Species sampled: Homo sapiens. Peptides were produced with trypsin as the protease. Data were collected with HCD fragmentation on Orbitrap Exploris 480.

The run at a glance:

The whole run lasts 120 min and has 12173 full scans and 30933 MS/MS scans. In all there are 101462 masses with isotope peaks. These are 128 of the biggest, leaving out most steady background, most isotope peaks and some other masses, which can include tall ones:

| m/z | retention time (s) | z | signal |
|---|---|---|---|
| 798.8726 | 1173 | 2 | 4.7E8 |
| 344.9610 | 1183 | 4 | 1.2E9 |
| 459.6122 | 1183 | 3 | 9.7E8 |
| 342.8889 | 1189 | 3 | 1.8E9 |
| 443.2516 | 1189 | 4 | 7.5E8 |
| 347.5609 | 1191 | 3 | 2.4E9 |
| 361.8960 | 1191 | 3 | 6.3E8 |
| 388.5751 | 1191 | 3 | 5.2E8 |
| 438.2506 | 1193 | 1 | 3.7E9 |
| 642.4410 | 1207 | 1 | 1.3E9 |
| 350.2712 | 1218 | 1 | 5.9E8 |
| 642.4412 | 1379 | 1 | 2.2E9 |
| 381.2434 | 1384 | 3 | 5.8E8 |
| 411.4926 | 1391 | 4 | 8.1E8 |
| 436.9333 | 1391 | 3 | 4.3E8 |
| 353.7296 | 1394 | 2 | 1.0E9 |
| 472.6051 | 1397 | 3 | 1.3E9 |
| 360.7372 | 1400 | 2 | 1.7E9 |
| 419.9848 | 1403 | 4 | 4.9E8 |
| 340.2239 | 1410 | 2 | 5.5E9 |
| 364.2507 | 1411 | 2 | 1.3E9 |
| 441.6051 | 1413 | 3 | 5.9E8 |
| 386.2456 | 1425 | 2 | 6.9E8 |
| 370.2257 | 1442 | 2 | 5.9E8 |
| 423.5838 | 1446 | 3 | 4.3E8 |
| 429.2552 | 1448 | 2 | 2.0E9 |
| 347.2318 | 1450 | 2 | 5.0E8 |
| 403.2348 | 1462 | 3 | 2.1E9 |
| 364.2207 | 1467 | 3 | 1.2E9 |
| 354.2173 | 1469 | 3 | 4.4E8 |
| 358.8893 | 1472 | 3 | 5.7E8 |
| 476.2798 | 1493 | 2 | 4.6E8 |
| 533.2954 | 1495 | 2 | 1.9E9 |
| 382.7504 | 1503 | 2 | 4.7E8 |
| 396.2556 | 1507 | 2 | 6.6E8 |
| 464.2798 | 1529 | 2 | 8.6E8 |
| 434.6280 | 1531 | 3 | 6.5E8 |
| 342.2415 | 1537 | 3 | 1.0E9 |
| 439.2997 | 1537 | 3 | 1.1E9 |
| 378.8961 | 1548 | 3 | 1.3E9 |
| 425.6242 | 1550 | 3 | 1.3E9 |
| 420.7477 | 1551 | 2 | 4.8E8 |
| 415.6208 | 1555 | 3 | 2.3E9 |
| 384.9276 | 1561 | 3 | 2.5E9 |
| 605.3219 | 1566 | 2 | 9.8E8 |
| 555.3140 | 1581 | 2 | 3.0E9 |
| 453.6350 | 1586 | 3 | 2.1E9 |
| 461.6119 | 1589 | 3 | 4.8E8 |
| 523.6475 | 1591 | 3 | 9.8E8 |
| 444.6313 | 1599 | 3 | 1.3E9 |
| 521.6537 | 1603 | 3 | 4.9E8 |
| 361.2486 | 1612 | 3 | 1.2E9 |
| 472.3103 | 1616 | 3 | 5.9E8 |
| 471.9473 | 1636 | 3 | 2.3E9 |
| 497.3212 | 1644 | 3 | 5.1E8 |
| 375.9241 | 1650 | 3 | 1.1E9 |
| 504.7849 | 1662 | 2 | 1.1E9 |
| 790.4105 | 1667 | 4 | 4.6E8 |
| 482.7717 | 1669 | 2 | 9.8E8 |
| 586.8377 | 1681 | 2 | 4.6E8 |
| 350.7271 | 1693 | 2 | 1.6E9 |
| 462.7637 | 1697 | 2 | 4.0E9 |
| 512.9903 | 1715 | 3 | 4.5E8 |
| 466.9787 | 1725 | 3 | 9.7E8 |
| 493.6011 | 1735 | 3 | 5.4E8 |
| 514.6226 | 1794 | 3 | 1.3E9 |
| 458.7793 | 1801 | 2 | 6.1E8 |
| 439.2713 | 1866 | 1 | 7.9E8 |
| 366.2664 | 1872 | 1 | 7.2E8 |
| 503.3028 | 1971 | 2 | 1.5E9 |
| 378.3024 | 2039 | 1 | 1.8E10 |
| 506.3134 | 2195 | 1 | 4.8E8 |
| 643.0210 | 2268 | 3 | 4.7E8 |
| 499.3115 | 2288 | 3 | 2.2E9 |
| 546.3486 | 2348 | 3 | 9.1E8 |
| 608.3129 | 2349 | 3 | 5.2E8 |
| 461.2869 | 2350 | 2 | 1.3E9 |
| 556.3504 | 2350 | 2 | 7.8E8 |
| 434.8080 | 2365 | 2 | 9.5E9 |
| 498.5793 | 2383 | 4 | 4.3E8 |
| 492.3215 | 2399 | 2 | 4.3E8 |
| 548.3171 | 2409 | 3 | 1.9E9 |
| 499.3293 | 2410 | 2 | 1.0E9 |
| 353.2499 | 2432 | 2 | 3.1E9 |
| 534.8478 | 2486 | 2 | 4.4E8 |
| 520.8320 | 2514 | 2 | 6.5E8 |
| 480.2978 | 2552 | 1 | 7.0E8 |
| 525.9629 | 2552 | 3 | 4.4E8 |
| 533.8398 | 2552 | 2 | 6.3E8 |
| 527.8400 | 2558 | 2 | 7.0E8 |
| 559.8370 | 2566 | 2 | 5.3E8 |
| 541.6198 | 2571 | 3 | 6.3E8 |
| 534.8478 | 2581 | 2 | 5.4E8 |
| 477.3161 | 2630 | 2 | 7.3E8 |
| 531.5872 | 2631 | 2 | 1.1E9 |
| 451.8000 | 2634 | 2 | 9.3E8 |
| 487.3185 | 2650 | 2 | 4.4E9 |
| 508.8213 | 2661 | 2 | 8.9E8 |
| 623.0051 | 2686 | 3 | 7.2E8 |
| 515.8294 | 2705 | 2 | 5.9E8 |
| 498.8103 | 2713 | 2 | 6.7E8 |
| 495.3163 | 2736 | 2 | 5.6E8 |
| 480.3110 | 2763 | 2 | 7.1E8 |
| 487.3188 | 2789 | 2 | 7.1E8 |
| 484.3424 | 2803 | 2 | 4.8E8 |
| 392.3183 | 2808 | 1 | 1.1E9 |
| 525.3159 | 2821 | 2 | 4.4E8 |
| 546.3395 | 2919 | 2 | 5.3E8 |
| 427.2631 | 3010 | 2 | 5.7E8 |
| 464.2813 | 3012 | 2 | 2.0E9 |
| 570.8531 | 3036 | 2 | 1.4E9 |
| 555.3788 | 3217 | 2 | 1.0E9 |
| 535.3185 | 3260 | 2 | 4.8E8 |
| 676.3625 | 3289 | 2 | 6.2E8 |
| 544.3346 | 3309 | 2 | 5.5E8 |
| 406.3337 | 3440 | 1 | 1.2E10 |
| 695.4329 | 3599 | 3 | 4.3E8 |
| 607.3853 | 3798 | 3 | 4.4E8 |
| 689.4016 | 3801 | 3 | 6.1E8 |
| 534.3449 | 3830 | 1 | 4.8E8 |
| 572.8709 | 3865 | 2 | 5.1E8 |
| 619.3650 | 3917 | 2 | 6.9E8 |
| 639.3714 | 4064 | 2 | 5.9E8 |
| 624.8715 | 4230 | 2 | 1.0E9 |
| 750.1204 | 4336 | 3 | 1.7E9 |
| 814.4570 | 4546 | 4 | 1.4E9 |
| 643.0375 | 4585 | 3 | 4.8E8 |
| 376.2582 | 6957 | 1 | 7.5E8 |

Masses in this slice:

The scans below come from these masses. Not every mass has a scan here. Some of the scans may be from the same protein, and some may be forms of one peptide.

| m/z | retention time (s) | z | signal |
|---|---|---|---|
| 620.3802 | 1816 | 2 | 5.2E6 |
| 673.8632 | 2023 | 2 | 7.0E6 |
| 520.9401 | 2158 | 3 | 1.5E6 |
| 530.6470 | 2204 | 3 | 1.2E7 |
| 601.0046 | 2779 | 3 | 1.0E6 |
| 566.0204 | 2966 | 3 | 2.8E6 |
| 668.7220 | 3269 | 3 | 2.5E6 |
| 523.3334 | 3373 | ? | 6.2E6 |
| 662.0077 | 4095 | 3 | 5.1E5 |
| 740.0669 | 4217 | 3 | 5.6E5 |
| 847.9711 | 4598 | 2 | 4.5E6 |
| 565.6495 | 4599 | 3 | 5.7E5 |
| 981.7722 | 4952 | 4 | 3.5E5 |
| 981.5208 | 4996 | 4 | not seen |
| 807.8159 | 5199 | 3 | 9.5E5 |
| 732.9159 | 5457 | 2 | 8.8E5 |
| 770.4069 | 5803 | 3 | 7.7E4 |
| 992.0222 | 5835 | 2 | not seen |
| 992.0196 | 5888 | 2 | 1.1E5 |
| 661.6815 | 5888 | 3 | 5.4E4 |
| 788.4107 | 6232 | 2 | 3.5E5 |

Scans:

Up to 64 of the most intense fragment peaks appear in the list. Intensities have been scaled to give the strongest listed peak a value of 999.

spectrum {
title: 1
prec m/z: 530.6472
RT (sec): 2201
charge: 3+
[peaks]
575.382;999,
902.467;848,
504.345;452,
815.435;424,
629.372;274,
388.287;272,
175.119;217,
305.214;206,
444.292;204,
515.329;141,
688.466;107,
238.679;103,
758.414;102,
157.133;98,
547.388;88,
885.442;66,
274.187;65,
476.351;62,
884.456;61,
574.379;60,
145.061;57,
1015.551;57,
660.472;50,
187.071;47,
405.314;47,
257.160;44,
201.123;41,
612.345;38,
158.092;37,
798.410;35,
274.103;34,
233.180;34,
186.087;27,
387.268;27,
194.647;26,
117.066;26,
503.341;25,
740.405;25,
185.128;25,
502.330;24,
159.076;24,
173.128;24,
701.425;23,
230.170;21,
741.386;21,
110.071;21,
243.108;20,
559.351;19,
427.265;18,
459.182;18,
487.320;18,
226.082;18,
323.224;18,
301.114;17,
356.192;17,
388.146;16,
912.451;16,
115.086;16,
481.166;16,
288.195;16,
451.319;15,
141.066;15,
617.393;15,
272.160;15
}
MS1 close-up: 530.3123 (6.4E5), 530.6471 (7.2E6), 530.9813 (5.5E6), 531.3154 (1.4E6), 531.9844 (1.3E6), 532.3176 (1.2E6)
Fragment assignments: 117.066 int SG-CO; 145.061 int SG; 157.133 int AI-CO; 158.092 y1-NH3; 159.076 int GE-CO; 173.128 int IS-CO; 175.119 y1; 185.128 int AI; 186.087 int NA; 187.071 int GE; 201.123 int IS; 243.108 int NAG; 257.160 y2-NH3; 272.160 int AIS; 274.103 int SGE; 274.187 y2; 288.195 b3++; 301.114 int GEN; 305.214 cleaved tag; 356.192 int NAGL; 387.268 y3; 388.146 int SGEN; 405.314 a1; 427.265 y4-NH3; 444.292 y4; 476.351 a2; 487.320 b2-NH3; 504.345 b2; 515.329 y5; 547.388 a3; 575.382 b3; 612.345 y6-NH3; 629.372 y6; 660.472 a4; 688.466 b4; 740.405 y7-H2O; 741.386 y7-NH3; 758.414 y7; 798.410 y8-NH3; 815.435 y8; 884.456 y9-H2O; 885.442 y9-NH3; 902.467 y9; 1015.551 y10
Hits:
  [TMTpro]-KAAISGENAGLVR - 0.55
  K[TMTpro]AAISGENAGLVR - 0.45

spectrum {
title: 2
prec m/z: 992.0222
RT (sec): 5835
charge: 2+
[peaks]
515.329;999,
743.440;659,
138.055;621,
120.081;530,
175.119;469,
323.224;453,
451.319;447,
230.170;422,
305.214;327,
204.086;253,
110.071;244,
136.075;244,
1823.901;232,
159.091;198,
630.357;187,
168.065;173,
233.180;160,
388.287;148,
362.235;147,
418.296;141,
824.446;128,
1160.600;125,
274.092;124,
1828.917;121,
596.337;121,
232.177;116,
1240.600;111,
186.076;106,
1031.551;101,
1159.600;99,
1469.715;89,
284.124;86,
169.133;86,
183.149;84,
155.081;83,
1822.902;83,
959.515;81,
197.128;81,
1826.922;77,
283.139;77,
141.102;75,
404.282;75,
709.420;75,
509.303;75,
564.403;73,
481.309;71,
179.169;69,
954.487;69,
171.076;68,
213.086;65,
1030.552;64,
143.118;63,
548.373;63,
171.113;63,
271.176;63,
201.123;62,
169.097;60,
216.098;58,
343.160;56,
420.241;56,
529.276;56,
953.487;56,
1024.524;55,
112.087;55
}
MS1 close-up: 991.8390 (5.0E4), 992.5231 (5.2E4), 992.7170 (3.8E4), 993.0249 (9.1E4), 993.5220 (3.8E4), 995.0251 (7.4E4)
Fragment assignments: 112.087 R-NH3 immonium; 120.081 F immonium; 175.119 y1; 271.176 y2-NH3; 305.214 cleaved tag; 343.160 int LN[Deamidated]GG; 362.235 b1; 481.309 a2; 509.303 b2; 515.329 y5; 596.337 b3; 630.357 y6; 709.420 b4; 743.440 y7; 824.446 b5; 953.487 b6; 959.515 y9; 1024.524 b7; 1030.552 y10; 1159.600 y11; 1160.600 y11 isotope; 1240.600 b9
Hits:
  [TMTpro]-GFSLDEATN[Deamidated]LN[Deamidated]GGLLR - 0.99

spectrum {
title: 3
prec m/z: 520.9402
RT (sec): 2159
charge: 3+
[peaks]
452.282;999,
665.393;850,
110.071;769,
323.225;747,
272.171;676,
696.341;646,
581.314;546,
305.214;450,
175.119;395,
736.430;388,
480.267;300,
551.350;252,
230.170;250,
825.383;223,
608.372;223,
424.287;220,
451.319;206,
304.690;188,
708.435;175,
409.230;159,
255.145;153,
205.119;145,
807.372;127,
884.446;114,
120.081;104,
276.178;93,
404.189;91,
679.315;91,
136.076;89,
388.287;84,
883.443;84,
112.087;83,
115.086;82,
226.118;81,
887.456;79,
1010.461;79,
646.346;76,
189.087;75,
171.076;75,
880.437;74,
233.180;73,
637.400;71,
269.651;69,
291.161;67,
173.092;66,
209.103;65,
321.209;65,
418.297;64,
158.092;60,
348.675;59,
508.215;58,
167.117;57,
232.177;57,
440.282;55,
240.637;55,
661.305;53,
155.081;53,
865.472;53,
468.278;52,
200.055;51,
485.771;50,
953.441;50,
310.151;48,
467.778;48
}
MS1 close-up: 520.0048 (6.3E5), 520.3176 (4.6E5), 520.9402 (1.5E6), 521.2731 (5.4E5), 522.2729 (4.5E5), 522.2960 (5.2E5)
Fragment assignments: 110.071 H immonium; 112.087 R-NH3 immonium; 120.081 F immonium; 155.081 int TA-H2O; 158.092 y1-NH3; 173.092 int TA; 175.119 y1; 205.119 y3++; 209.103 int AH; 240.637 y4++; 255.145 y2-NH3; 272.171 y2; 291.161 y5++; 305.214 cleaved tag; 310.151 int TAH; 348.675 y6++; 404.189 y7-H2O++; 409.230 y3; 424.287 a1; 452.282 b1; 480.267 y4; 551.350 b2; 581.314 y5; 608.372 b3; 637.400 a4; 665.393 b4; 679.315 y6-NH3; 696.341 y6; 708.435 a5; 736.430 b5; 807.372 y7-H2O; 825.383 y7; 865.472 b6; 953.441 y9; 1010.461 y10
Hits:
  [TMTpro]-FVGGAEN[Deamidated]TAHPR - 0.99

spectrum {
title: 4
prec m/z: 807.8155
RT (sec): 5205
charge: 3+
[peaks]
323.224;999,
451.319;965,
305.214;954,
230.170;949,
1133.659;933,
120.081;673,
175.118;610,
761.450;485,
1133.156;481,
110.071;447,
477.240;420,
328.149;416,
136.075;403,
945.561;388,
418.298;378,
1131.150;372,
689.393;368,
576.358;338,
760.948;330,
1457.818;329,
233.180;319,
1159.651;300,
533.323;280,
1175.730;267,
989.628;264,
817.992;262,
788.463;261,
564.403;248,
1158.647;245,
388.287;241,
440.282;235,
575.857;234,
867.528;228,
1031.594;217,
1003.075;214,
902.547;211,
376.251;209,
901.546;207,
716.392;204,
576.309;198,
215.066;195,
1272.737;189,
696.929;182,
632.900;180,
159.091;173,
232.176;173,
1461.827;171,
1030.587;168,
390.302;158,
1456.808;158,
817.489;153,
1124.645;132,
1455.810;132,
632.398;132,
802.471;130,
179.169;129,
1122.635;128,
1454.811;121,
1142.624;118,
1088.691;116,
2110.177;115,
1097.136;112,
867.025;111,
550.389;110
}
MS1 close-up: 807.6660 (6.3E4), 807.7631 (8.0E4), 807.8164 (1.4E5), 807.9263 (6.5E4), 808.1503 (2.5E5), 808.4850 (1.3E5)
Fragment assignments: 175.118 y1; 305.214 cleaved tag; 390.302 a1; 418.298 b1; 477.240 y5; 533.323 b2; 575.857 b5++; 576.309 y6; 632.398 b6++; 632.900 b6++ isotope; 689.393 y7; 760.948 b8++; 761.450 b8++ isotope; 788.463 y8; 817.489 b9++; 817.992 b9++ isotope; 867.025 b10++; 867.528 b10++ isotope; 901.546 y9; 902.547 y9 isotope; 1030.587 y10; 1031.594 y10 isotope; 1158.647 y11; 1159.651 y11 isotope; 1456.808 y14
Hits:
  [TMTpro]-LDK[TMTpro]GQIQEIVLVGGSTR - 0.99

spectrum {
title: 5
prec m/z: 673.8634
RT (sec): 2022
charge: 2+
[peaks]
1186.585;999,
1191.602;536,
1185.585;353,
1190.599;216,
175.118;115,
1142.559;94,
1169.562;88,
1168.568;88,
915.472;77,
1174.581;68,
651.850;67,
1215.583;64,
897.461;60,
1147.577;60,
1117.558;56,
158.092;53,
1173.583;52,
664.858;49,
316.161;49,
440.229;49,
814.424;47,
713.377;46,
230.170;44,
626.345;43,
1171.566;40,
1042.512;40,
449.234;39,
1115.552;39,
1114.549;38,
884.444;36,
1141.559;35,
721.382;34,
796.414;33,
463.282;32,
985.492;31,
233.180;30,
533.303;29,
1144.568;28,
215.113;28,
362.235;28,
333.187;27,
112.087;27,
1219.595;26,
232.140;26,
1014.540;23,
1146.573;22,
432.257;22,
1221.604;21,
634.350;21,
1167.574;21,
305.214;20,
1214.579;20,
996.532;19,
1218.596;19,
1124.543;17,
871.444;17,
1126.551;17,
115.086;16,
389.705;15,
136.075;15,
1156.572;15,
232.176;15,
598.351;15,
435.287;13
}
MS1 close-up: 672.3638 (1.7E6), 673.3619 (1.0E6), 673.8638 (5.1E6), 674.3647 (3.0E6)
Fragment assignments: 112.087 R-NH3 immonium; 136.075 Y immonium; 158.092 y1-NH3; 175.118 y1; 215.113 y2-NH3; 232.140 y2; 305.214 cleaved tag; 316.161 y3-NH3; 333.187 y3; 362.235 b1; 432.257 y4; 435.287 a2; 463.282 b2; 533.303 y5; 598.351 a3; 626.345 b3; 634.350 y6; 664.858 precursor-H2O++; 713.377 b4; 721.382 y7; 796.414 b5-H2O; 814.424 b5; 884.444 y8; 897.461 b6-H2O; 915.472 b6; 985.492 y9; 996.532 b7-H2O; 1014.540 b7
Hits:
  [TMTpro]-GTYSTTVTGR - 0.99

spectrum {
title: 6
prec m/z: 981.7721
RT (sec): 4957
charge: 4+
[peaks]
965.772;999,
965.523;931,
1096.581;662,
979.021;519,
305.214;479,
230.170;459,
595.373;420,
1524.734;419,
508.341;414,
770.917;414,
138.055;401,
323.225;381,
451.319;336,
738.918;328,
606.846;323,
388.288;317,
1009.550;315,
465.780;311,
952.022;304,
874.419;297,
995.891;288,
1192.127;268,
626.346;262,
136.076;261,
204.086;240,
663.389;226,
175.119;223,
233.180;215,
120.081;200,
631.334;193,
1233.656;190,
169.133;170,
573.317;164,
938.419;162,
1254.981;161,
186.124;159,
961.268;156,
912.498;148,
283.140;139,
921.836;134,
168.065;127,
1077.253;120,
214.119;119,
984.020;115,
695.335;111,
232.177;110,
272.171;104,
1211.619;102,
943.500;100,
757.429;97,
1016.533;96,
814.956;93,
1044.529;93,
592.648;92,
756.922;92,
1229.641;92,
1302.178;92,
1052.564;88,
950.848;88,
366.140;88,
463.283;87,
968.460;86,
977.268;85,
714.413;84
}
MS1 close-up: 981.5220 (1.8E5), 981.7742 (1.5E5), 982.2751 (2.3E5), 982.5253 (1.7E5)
Fragment assignments: 175.119 y1; 272.171 y2; 305.214 cleaved tag; 573.317 y5; 631.334 b4-CH4SO; 695.335 b4; 770.917 b9++; 874.419 b6-CH4SO; 912.498 y8; 938.419 b6; 965.523 precursor-CH4SO++++; 965.772 precursor-CH4SO++++ isotope; 977.268 precursor-NH3++++; 979.021 y15++; 984.020 b13++; 995.891 y22+++; 1009.550 y9; 1044.529 b8-CH4SO; 1096.581 y10; 1192.127 y19++; 1524.734 y14
Hits:
  [TMTpro]-GM[Oxidation]ADQDGLK[TMTpro]PTIDK[TMTpro]PSEDSPPLEMLGPR via the M+1 peak - 0.90

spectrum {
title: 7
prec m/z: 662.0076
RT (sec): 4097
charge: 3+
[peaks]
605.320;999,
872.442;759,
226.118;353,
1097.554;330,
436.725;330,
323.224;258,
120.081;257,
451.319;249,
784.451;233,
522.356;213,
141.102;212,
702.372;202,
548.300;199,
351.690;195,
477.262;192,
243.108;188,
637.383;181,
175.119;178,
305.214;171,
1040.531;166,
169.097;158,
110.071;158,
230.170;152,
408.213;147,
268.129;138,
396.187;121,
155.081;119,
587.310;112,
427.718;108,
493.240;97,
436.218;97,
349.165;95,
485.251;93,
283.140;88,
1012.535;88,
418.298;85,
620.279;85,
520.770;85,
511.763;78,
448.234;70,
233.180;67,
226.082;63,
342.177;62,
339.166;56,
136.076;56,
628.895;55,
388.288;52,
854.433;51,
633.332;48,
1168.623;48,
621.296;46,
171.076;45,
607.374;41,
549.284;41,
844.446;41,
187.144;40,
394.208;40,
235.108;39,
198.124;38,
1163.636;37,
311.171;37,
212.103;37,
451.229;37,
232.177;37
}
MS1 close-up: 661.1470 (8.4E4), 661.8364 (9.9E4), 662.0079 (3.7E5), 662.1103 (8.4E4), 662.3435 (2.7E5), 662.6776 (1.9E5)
Fragment assignments: 120.081 F immonium; 226.082 b2-NH3; 243.108 b2; 305.214 cleaved tag; 342.177 b3; 396.187 b4-NH3; 451.319 y1; 522.356 y2; 548.300 y7-NH3++; 637.383 y3; 784.451 y4
Hits:
  NQVAM[Oxidation]NPTNTIFDAK[TMTpro] - 0.60
  NQVAMNP[Oxidation]TNTIFDAK[TMTpro] - 0.30

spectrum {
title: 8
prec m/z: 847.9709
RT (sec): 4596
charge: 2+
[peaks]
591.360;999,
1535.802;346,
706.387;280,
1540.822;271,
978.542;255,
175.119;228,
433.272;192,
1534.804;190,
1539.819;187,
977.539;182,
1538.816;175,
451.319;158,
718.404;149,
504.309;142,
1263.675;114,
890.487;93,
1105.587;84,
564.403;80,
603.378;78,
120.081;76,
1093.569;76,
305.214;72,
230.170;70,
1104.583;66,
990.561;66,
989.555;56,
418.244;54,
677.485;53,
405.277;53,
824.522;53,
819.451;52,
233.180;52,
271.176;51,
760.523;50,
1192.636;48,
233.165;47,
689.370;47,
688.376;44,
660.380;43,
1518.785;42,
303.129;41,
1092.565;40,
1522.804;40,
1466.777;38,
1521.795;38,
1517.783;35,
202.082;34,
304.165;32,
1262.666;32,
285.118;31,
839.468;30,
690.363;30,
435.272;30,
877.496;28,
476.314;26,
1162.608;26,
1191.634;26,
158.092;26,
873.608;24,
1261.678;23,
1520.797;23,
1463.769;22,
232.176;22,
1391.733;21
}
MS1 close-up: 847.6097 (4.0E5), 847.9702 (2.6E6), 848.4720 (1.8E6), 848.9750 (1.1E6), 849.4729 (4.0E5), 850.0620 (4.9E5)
Fragment assignments: 120.081 F immonium; 158.092 y1-NH3; 175.119 y1; 271.176 y2-NH3; 304.165 int GVF; 305.214 cleaved tag; 405.277 a1; 418.244 y3-NH3; 433.272 b1; 435.272 y3; 476.314 a2; 504.309 b2; 591.360 y5; 603.378 b3; 688.376 y6-H2O; 706.387 y6; 718.404 b4; 819.451 b5; 890.487 b6; 977.539 y9; 989.555 b7; 990.561 b7 isotope; 1092.565 y10; 1104.583 b8; 1105.587 b8 isotope; 1191.634 y11; 1262.666 y12
Hits:
  [TMTpro]-QAVDTAVDGVFIR - 0.99

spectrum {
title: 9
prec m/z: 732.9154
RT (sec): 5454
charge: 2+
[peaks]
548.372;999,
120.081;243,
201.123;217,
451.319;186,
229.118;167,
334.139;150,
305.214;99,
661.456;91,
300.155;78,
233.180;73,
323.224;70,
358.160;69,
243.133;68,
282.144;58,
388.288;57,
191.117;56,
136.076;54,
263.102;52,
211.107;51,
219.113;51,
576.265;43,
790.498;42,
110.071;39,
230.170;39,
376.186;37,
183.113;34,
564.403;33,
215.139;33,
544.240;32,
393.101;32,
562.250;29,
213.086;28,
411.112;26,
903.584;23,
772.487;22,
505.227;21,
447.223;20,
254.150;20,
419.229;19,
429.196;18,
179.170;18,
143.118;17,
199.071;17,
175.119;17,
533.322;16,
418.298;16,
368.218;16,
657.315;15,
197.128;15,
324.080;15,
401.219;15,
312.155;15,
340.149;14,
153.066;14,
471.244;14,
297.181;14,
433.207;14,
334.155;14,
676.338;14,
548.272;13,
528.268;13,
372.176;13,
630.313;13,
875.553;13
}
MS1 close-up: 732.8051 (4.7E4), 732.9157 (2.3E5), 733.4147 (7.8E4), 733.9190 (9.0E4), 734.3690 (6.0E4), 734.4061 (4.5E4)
Fragment assignments: 120.081 F immonium; 191.117 int AF-CO; 201.123 a2; 211.107 b2-H2O; 215.139 int LE-CO; 219.113 int AF; 229.118 b2; 243.133 int LE; 263.102 int FD; 282.144 b3-H2O; 300.155 b3; 305.214 cleaved tag; 334.139 int AFD; 340.149 int DLE-H2O; 358.160 int DLE; 376.186 int FDL; 419.229 a4; 433.207 int VAFD; 447.223 b4; 451.319 y1; 471.244 int DLEI; 505.227 int FDLE; 544.240 b5-H2O; 548.372 y2; 562.250 b5; 661.456 y3; 772.487 y4-H2O; 790.498 y4; 903.584 y5
Hits:
  EVAFDLEIPK[TMTpro] - 0.99

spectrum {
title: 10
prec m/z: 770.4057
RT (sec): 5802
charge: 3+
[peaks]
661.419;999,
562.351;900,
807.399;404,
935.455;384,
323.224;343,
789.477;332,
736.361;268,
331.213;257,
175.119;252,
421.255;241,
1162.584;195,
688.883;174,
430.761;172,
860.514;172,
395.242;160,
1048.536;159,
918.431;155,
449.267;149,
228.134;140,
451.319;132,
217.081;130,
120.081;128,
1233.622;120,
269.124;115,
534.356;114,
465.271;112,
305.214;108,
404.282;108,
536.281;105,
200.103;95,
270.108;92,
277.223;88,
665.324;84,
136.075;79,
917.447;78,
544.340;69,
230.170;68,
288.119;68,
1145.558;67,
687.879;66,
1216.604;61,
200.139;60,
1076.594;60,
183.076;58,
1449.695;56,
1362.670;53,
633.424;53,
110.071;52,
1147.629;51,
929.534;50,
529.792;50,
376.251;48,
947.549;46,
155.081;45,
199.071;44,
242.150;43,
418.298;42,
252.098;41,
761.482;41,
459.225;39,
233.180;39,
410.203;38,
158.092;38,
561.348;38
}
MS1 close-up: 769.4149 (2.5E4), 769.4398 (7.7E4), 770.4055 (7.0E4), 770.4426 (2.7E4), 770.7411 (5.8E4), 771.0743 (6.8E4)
Fragment assignments: 120.081 F immonium; 158.092 y1-NH3; 175.119 y1; 199.071 int SE-H2O; 200.103 int QA; 200.139 int VQ-CO; 217.081 int SE; 228.134 int VQ; 242.150 int LQ; 270.108 int ASE-H2O; 288.119 int ASE; 305.214 cleaved tag; 421.255 y3; 449.267 b2; 459.225 y8-H2O++; 534.356 a3; 536.281 y4; 544.340 b3-H2O; 562.351 b3; 633.424 a4; 661.419 b4; 665.324 y5; 736.361 y6; 761.482 a5; 789.477 b5; 807.399 y7; 860.514 b6; 917.447 y8-H2O; 918.431 y8-NH3; 929.534 b7-H2O; 935.455 y8; 947.549 b7; 1048.536 y9; 1076.594 b8; 1145.558 y10-NH3; 1147.629 b9; 1162.584 y10; 1216.604 y11-NH3; 1233.622 y11; 1362.670 y12; 1449.695 y13
Hits:
  [TMTpro]-GSLVQASEANLQAAQ[Deamidated]DFVR - 0.99

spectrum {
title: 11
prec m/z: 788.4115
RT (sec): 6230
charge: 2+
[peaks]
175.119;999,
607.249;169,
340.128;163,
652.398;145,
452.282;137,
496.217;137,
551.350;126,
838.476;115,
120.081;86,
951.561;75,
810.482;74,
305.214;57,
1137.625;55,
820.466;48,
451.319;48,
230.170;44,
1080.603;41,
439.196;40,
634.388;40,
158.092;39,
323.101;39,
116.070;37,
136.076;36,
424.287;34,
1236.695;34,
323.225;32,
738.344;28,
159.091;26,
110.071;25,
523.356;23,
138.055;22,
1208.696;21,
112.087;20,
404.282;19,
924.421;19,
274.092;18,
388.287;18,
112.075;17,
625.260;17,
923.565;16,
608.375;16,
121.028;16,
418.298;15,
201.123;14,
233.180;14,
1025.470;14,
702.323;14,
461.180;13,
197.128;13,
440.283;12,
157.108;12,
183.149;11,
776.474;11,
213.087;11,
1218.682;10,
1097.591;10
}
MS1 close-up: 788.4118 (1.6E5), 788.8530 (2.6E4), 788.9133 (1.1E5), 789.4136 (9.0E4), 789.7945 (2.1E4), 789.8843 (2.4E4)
Fragment assignments: 112.087 R-NH3 immonium; 120.081 F immonium; 157.108 y1-H2O; 158.092 y1-NH3; 159.091 W immonium; 175.119 y1; 201.123 int VT; 305.214 cleaved tag; 424.287 a1; 452.282 b1; 523.356 a2; 551.350 b2; 634.388 b3-H2O; 652.398 b3; 810.482 a4; 820.466 b4-H2O; 838.476 b4; 923.565 a5; 951.561 b5; 1080.603 b6; 1137.625 b7
Hits:
  [TMTpro]-FVTWIEGMMR via the M+2 peak - 0.99

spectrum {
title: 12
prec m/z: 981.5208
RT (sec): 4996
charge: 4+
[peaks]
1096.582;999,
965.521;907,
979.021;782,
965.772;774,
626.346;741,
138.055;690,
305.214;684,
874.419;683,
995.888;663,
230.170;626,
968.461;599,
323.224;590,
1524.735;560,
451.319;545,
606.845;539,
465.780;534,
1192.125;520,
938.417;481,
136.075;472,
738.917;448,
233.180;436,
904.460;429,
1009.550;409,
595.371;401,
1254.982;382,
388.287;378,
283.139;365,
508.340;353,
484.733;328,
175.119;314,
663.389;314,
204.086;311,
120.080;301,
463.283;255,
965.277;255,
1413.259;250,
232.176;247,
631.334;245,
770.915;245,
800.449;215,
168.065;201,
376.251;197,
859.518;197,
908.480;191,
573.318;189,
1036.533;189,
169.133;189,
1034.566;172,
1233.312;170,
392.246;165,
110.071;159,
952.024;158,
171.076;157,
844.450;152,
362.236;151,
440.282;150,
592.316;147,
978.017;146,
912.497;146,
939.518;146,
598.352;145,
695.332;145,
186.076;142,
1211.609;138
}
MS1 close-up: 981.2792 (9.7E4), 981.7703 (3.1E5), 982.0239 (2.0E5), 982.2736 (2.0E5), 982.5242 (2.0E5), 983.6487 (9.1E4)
Fragment assignments: 175.119 y1; 305.214 cleaved tag; 362.236 b1; 573.318 y5; 631.334 b4-CH4SO; 695.332 b4; 770.915 b9++; 800.449 b14+++; 859.518 int PTIDK[TMTpro]; 874.419 b6-CH4SO; 912.497 y8; 938.417 b6; 965.521 precursor-CH4SO++++; 965.772 precursor-CH4SO++++ isotope; 979.021 y15++; 995.888 y22+++; 1009.550 y9; 1036.533 y16++; 1096.582 y10; 1192.125 y19++; 1211.609 y11; 1524.735 y14
Hits:
  [TMTpro]-GM[Oxidation]ADQDGLK[TMTpro]PTIDK[TMTpro]PSEDSPPLEMLGPR - 0.90

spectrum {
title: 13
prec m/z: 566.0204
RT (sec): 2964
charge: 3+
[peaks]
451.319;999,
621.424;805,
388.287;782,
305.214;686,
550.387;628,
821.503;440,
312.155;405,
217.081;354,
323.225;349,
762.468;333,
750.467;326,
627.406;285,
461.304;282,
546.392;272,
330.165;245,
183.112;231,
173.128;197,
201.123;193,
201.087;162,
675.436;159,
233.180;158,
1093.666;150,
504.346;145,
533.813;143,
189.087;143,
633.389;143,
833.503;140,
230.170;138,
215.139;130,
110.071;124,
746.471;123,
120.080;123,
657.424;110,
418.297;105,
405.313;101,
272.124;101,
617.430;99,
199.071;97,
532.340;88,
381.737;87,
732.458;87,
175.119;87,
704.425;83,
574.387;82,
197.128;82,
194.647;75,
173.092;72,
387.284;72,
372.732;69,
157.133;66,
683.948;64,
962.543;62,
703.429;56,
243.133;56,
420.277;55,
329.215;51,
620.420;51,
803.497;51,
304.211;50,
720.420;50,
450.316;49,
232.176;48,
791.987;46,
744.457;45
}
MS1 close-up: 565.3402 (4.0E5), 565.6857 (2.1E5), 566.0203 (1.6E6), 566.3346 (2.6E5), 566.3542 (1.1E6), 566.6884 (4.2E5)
Fragment assignments: 173.092 int AE-CO; 173.128 a2; 183.112 b2-H2O; 189.087 int SE-CO; 199.071 int SE-H2O; 201.087 int AE; 201.123 b2; 215.139 int EL-CO; 217.081 int SE; 243.133 int EL; 272.124 int AEA; 305.214 cleaved tag; 312.155 b3-H2O; 330.165 b3; 451.319 y1; 504.346 int K[TMTpro]A; 546.392 int LK[TMTpro]; 550.387 y2; 617.430 int LK[TMTpro]A; 621.424 y3; 627.406 y6++; 633.389 int K[TMTpro]AE; 675.436 y7-NH3++; 683.948 y7++; 704.425 int K[TMTpro]AEA; 732.458 y4-H2O; 746.471 int ELK[TMTpro]A; 750.467 y4; 762.468 int SELK[TMTpro]; 791.987 y9++; 803.497 y5-H2O; 821.503 y5
Hits:
  ISELK[TMTpro]AEAVK[TMTpro] - 0.99

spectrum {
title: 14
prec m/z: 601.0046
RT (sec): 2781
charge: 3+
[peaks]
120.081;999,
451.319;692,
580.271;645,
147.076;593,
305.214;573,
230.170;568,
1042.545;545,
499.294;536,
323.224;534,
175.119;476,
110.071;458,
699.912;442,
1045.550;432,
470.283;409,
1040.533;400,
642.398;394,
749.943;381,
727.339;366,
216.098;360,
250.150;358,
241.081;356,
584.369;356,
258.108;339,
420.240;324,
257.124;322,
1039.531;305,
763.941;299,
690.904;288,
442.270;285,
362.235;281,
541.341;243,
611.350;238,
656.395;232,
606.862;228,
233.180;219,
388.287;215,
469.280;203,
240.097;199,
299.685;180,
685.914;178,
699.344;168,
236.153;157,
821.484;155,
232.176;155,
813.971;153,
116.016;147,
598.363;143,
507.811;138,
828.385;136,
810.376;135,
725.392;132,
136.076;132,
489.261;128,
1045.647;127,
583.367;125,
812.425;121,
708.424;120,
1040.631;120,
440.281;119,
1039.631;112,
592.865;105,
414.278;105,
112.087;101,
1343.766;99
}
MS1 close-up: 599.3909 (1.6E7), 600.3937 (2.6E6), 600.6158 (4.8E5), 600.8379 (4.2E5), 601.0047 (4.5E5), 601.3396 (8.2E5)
Fragment assignments: 110.071 H immonium; 112.087 R-NH3 immonium; 120.081 F immonium; 147.076 y1; 250.150 b2++; 257.124 y2-H2O; 258.108 y2-NH3; 299.685 b3++; 305.214 cleaved tag; 362.235 b1; 499.294 b2; 507.811 b6++; 598.363 b3; 606.862 b8++; 656.395 b9++; 690.904 b10-H2O++; 699.912 b10++; 763.941 b11++
Hits:
  [TMTpro]-GHVLFRPTVSQQQ - 0.99

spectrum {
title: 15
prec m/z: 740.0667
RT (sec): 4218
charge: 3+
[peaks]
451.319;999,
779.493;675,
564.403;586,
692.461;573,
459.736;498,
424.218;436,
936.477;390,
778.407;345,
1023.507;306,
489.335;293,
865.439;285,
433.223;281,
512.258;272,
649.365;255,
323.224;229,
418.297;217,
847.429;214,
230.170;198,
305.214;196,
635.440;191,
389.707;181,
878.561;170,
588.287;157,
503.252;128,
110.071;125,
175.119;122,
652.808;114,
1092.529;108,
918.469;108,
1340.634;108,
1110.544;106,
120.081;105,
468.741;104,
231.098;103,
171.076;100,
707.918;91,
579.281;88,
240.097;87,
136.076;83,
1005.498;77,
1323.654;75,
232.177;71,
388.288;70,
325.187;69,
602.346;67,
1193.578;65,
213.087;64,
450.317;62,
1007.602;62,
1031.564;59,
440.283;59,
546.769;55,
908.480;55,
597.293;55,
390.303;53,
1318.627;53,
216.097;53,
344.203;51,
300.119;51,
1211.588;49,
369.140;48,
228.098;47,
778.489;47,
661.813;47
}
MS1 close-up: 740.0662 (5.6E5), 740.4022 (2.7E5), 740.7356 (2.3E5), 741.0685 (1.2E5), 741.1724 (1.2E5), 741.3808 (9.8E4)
Fragment assignments: 213.087 int TE-H2O; 216.097 int SGA; 231.098 int TE; 305.214 cleaved tag; 390.303 a1; 418.297 b1; 451.319 y1; 489.335 b2; 564.403 y2; 635.440 y3; 649.365 b3; 692.461 y4; 778.407 b4; 779.493 y5; 847.429 b5-H2O; 865.439 b5; 878.561 y6; 908.480 a6; 918.469 b6-H2O; 936.477 b6; 1005.498 b7-H2O; 1007.602 y7; 1023.507 b7; 1092.529 b8-H2O; 1110.544 b8; 1193.578 b9-H2O; 1211.588 b9; 1340.634 b10
Hits:
  [TMTpro]-LAC[Carbamidomethyl]ESASSTEVSGALK[TMTpro] - 0.99

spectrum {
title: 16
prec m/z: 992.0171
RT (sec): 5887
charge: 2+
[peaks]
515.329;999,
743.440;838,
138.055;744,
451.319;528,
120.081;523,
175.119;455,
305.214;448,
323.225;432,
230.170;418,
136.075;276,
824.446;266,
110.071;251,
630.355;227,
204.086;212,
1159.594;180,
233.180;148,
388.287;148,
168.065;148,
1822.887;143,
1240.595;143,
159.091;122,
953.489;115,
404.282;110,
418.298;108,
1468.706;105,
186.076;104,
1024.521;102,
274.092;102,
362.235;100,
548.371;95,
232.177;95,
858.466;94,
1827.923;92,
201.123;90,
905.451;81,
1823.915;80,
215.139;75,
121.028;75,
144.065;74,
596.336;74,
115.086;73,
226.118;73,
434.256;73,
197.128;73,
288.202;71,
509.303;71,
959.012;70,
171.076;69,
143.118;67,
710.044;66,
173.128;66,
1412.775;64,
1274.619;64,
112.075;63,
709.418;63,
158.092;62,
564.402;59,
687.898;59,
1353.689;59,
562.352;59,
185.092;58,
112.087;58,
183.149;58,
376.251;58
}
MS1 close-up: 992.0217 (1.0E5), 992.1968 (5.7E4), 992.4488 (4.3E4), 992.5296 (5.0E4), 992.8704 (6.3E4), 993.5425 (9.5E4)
The same precursor as scan 2. The peaks in common include that scan's b6, b7, b9, y1, y5, y6, y7 and y11.
Fragment assignments: 112.087 R-NH3 immonium; 120.081 F immonium; 158.092 y1-NH3; 173.128 int SL-CO; 175.119 y1; 201.123 int SL; 288.202 y2; 305.214 cleaved tag; 362.235 b1; 509.303 b2; 515.329 y5; 596.336 b3; 630.355 y6; 709.418 b4; 743.440 y7; 824.446 b5; 858.466 y8; 953.489 b6; 1024.521 b7; 1159.594 y11; 1240.595 b9; 1274.619 y12; 1353.689 b10; 1468.706 b11
Hits:
  [TMTpro]-GFSLDEATN[Deamidated]LN[Deamidated]GGLLR - 0.99

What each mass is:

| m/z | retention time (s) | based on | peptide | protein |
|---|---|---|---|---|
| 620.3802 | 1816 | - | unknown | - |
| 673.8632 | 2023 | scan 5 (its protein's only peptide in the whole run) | [TMTpro]-GTYSTTVTGR | LPA (rests on one peptide) |
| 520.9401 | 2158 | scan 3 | [TMTpro]-FVGGAEN[Deamidated]TAHPR | IGFBP5 |
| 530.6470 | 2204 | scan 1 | [TMTpro]-KAAISGENAGLVR (site uncertain) | ITIH1 |
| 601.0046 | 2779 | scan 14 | [TMTpro]-GHVLFRPTVSQQQ | ITIH1 |
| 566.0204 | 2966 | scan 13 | ISELK[TMTpro]AEAVK[TMTpro] | IGFBP5 |
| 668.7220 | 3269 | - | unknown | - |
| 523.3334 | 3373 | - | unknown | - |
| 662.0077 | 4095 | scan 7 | NQVAM[Oxidation]NPTNTIFDAK[TMTpro] (site uncertain) | HSPA2 |
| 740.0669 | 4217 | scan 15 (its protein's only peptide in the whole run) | [TMTpro]-LAC[Carbamidomethyl]ESASSTEVSGALK[TMTpro] | ITGAM (rests on one peptide) |
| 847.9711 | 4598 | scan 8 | [TMTpro]-QAVDTAVDGVFIR | ITIH1 |
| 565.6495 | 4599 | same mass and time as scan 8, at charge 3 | [TMTpro]-QAVDTAVDGVFIR | ITIH1 |
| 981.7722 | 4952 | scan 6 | [TMTpro]-GM[Oxidation]ADQDGLK[TMTpro]PTIDK[TMTpro]PSEDSPPLEMLGPR via the M+1 peak | ITIH1 |
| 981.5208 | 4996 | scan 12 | [TMTpro]-GM[Oxidation]ADQDGLK[TMTpro]PTIDK[TMTpro]PSEDSPPLEMLGPR | ITIH1 |
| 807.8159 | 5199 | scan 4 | [TMTpro]-LDK[TMTpro]GQIQEIVLVGGSTR | HSPA2 |
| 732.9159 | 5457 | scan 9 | EVAFDLEIPK[TMTpro] | ITIH1 |
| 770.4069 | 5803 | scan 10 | [TMTpro]-GSLVQASEANLQAAQ[Deamidated]DFVR | ITIH1 |
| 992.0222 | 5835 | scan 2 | [TMTpro]-GFSLDEATN[Deamidated]LN[Deamidated]GGLLR | ITIH1 |
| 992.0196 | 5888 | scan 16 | [TMTpro]-GFSLDEATN[Deamidated]LN[Deamidated]GGLLR | ITIH1 |
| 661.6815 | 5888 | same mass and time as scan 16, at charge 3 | [TMTpro]-GFSLDEATN[Deamidated]LN[Deamidated]GGLLR | ITIH1 |
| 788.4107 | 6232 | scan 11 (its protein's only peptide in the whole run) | [TMTpro]-FVTWIEGMMR via the M+2 peak | LPA (rests on one peptide) |

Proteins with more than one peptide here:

- Scans 1, 2, 6, 8, 9, 10, 12, 14 and 16: 7 peptides of Inter-alpha-trypsin inhibitor heavy chain H1 (ITIH1, P19827). These scans cover residues 42-54, 84-93, 125-137, 230-242, 342-376 and 613-640 of its 911 residues.
- Scans 3 and 13: 2 peptides of Insulin-like growth factor-binding protein 5 (IGFBP5, P24593). These scans cover residues 144-153 and 165-176 of its 272 residues.
- Scans 4 and 7: 2 peptides of Heat shock-related 70 kDa protein 2 (HSPA2, P54652). These scans cover residues 58-72 and 329-345 of its 639 residues.
- Scans 5 and 11: 2 peptides of Apolipoprotein(a) (LPA, P08519). These scans cover residues 38-47 and 2029-2038 of its 2040 residues.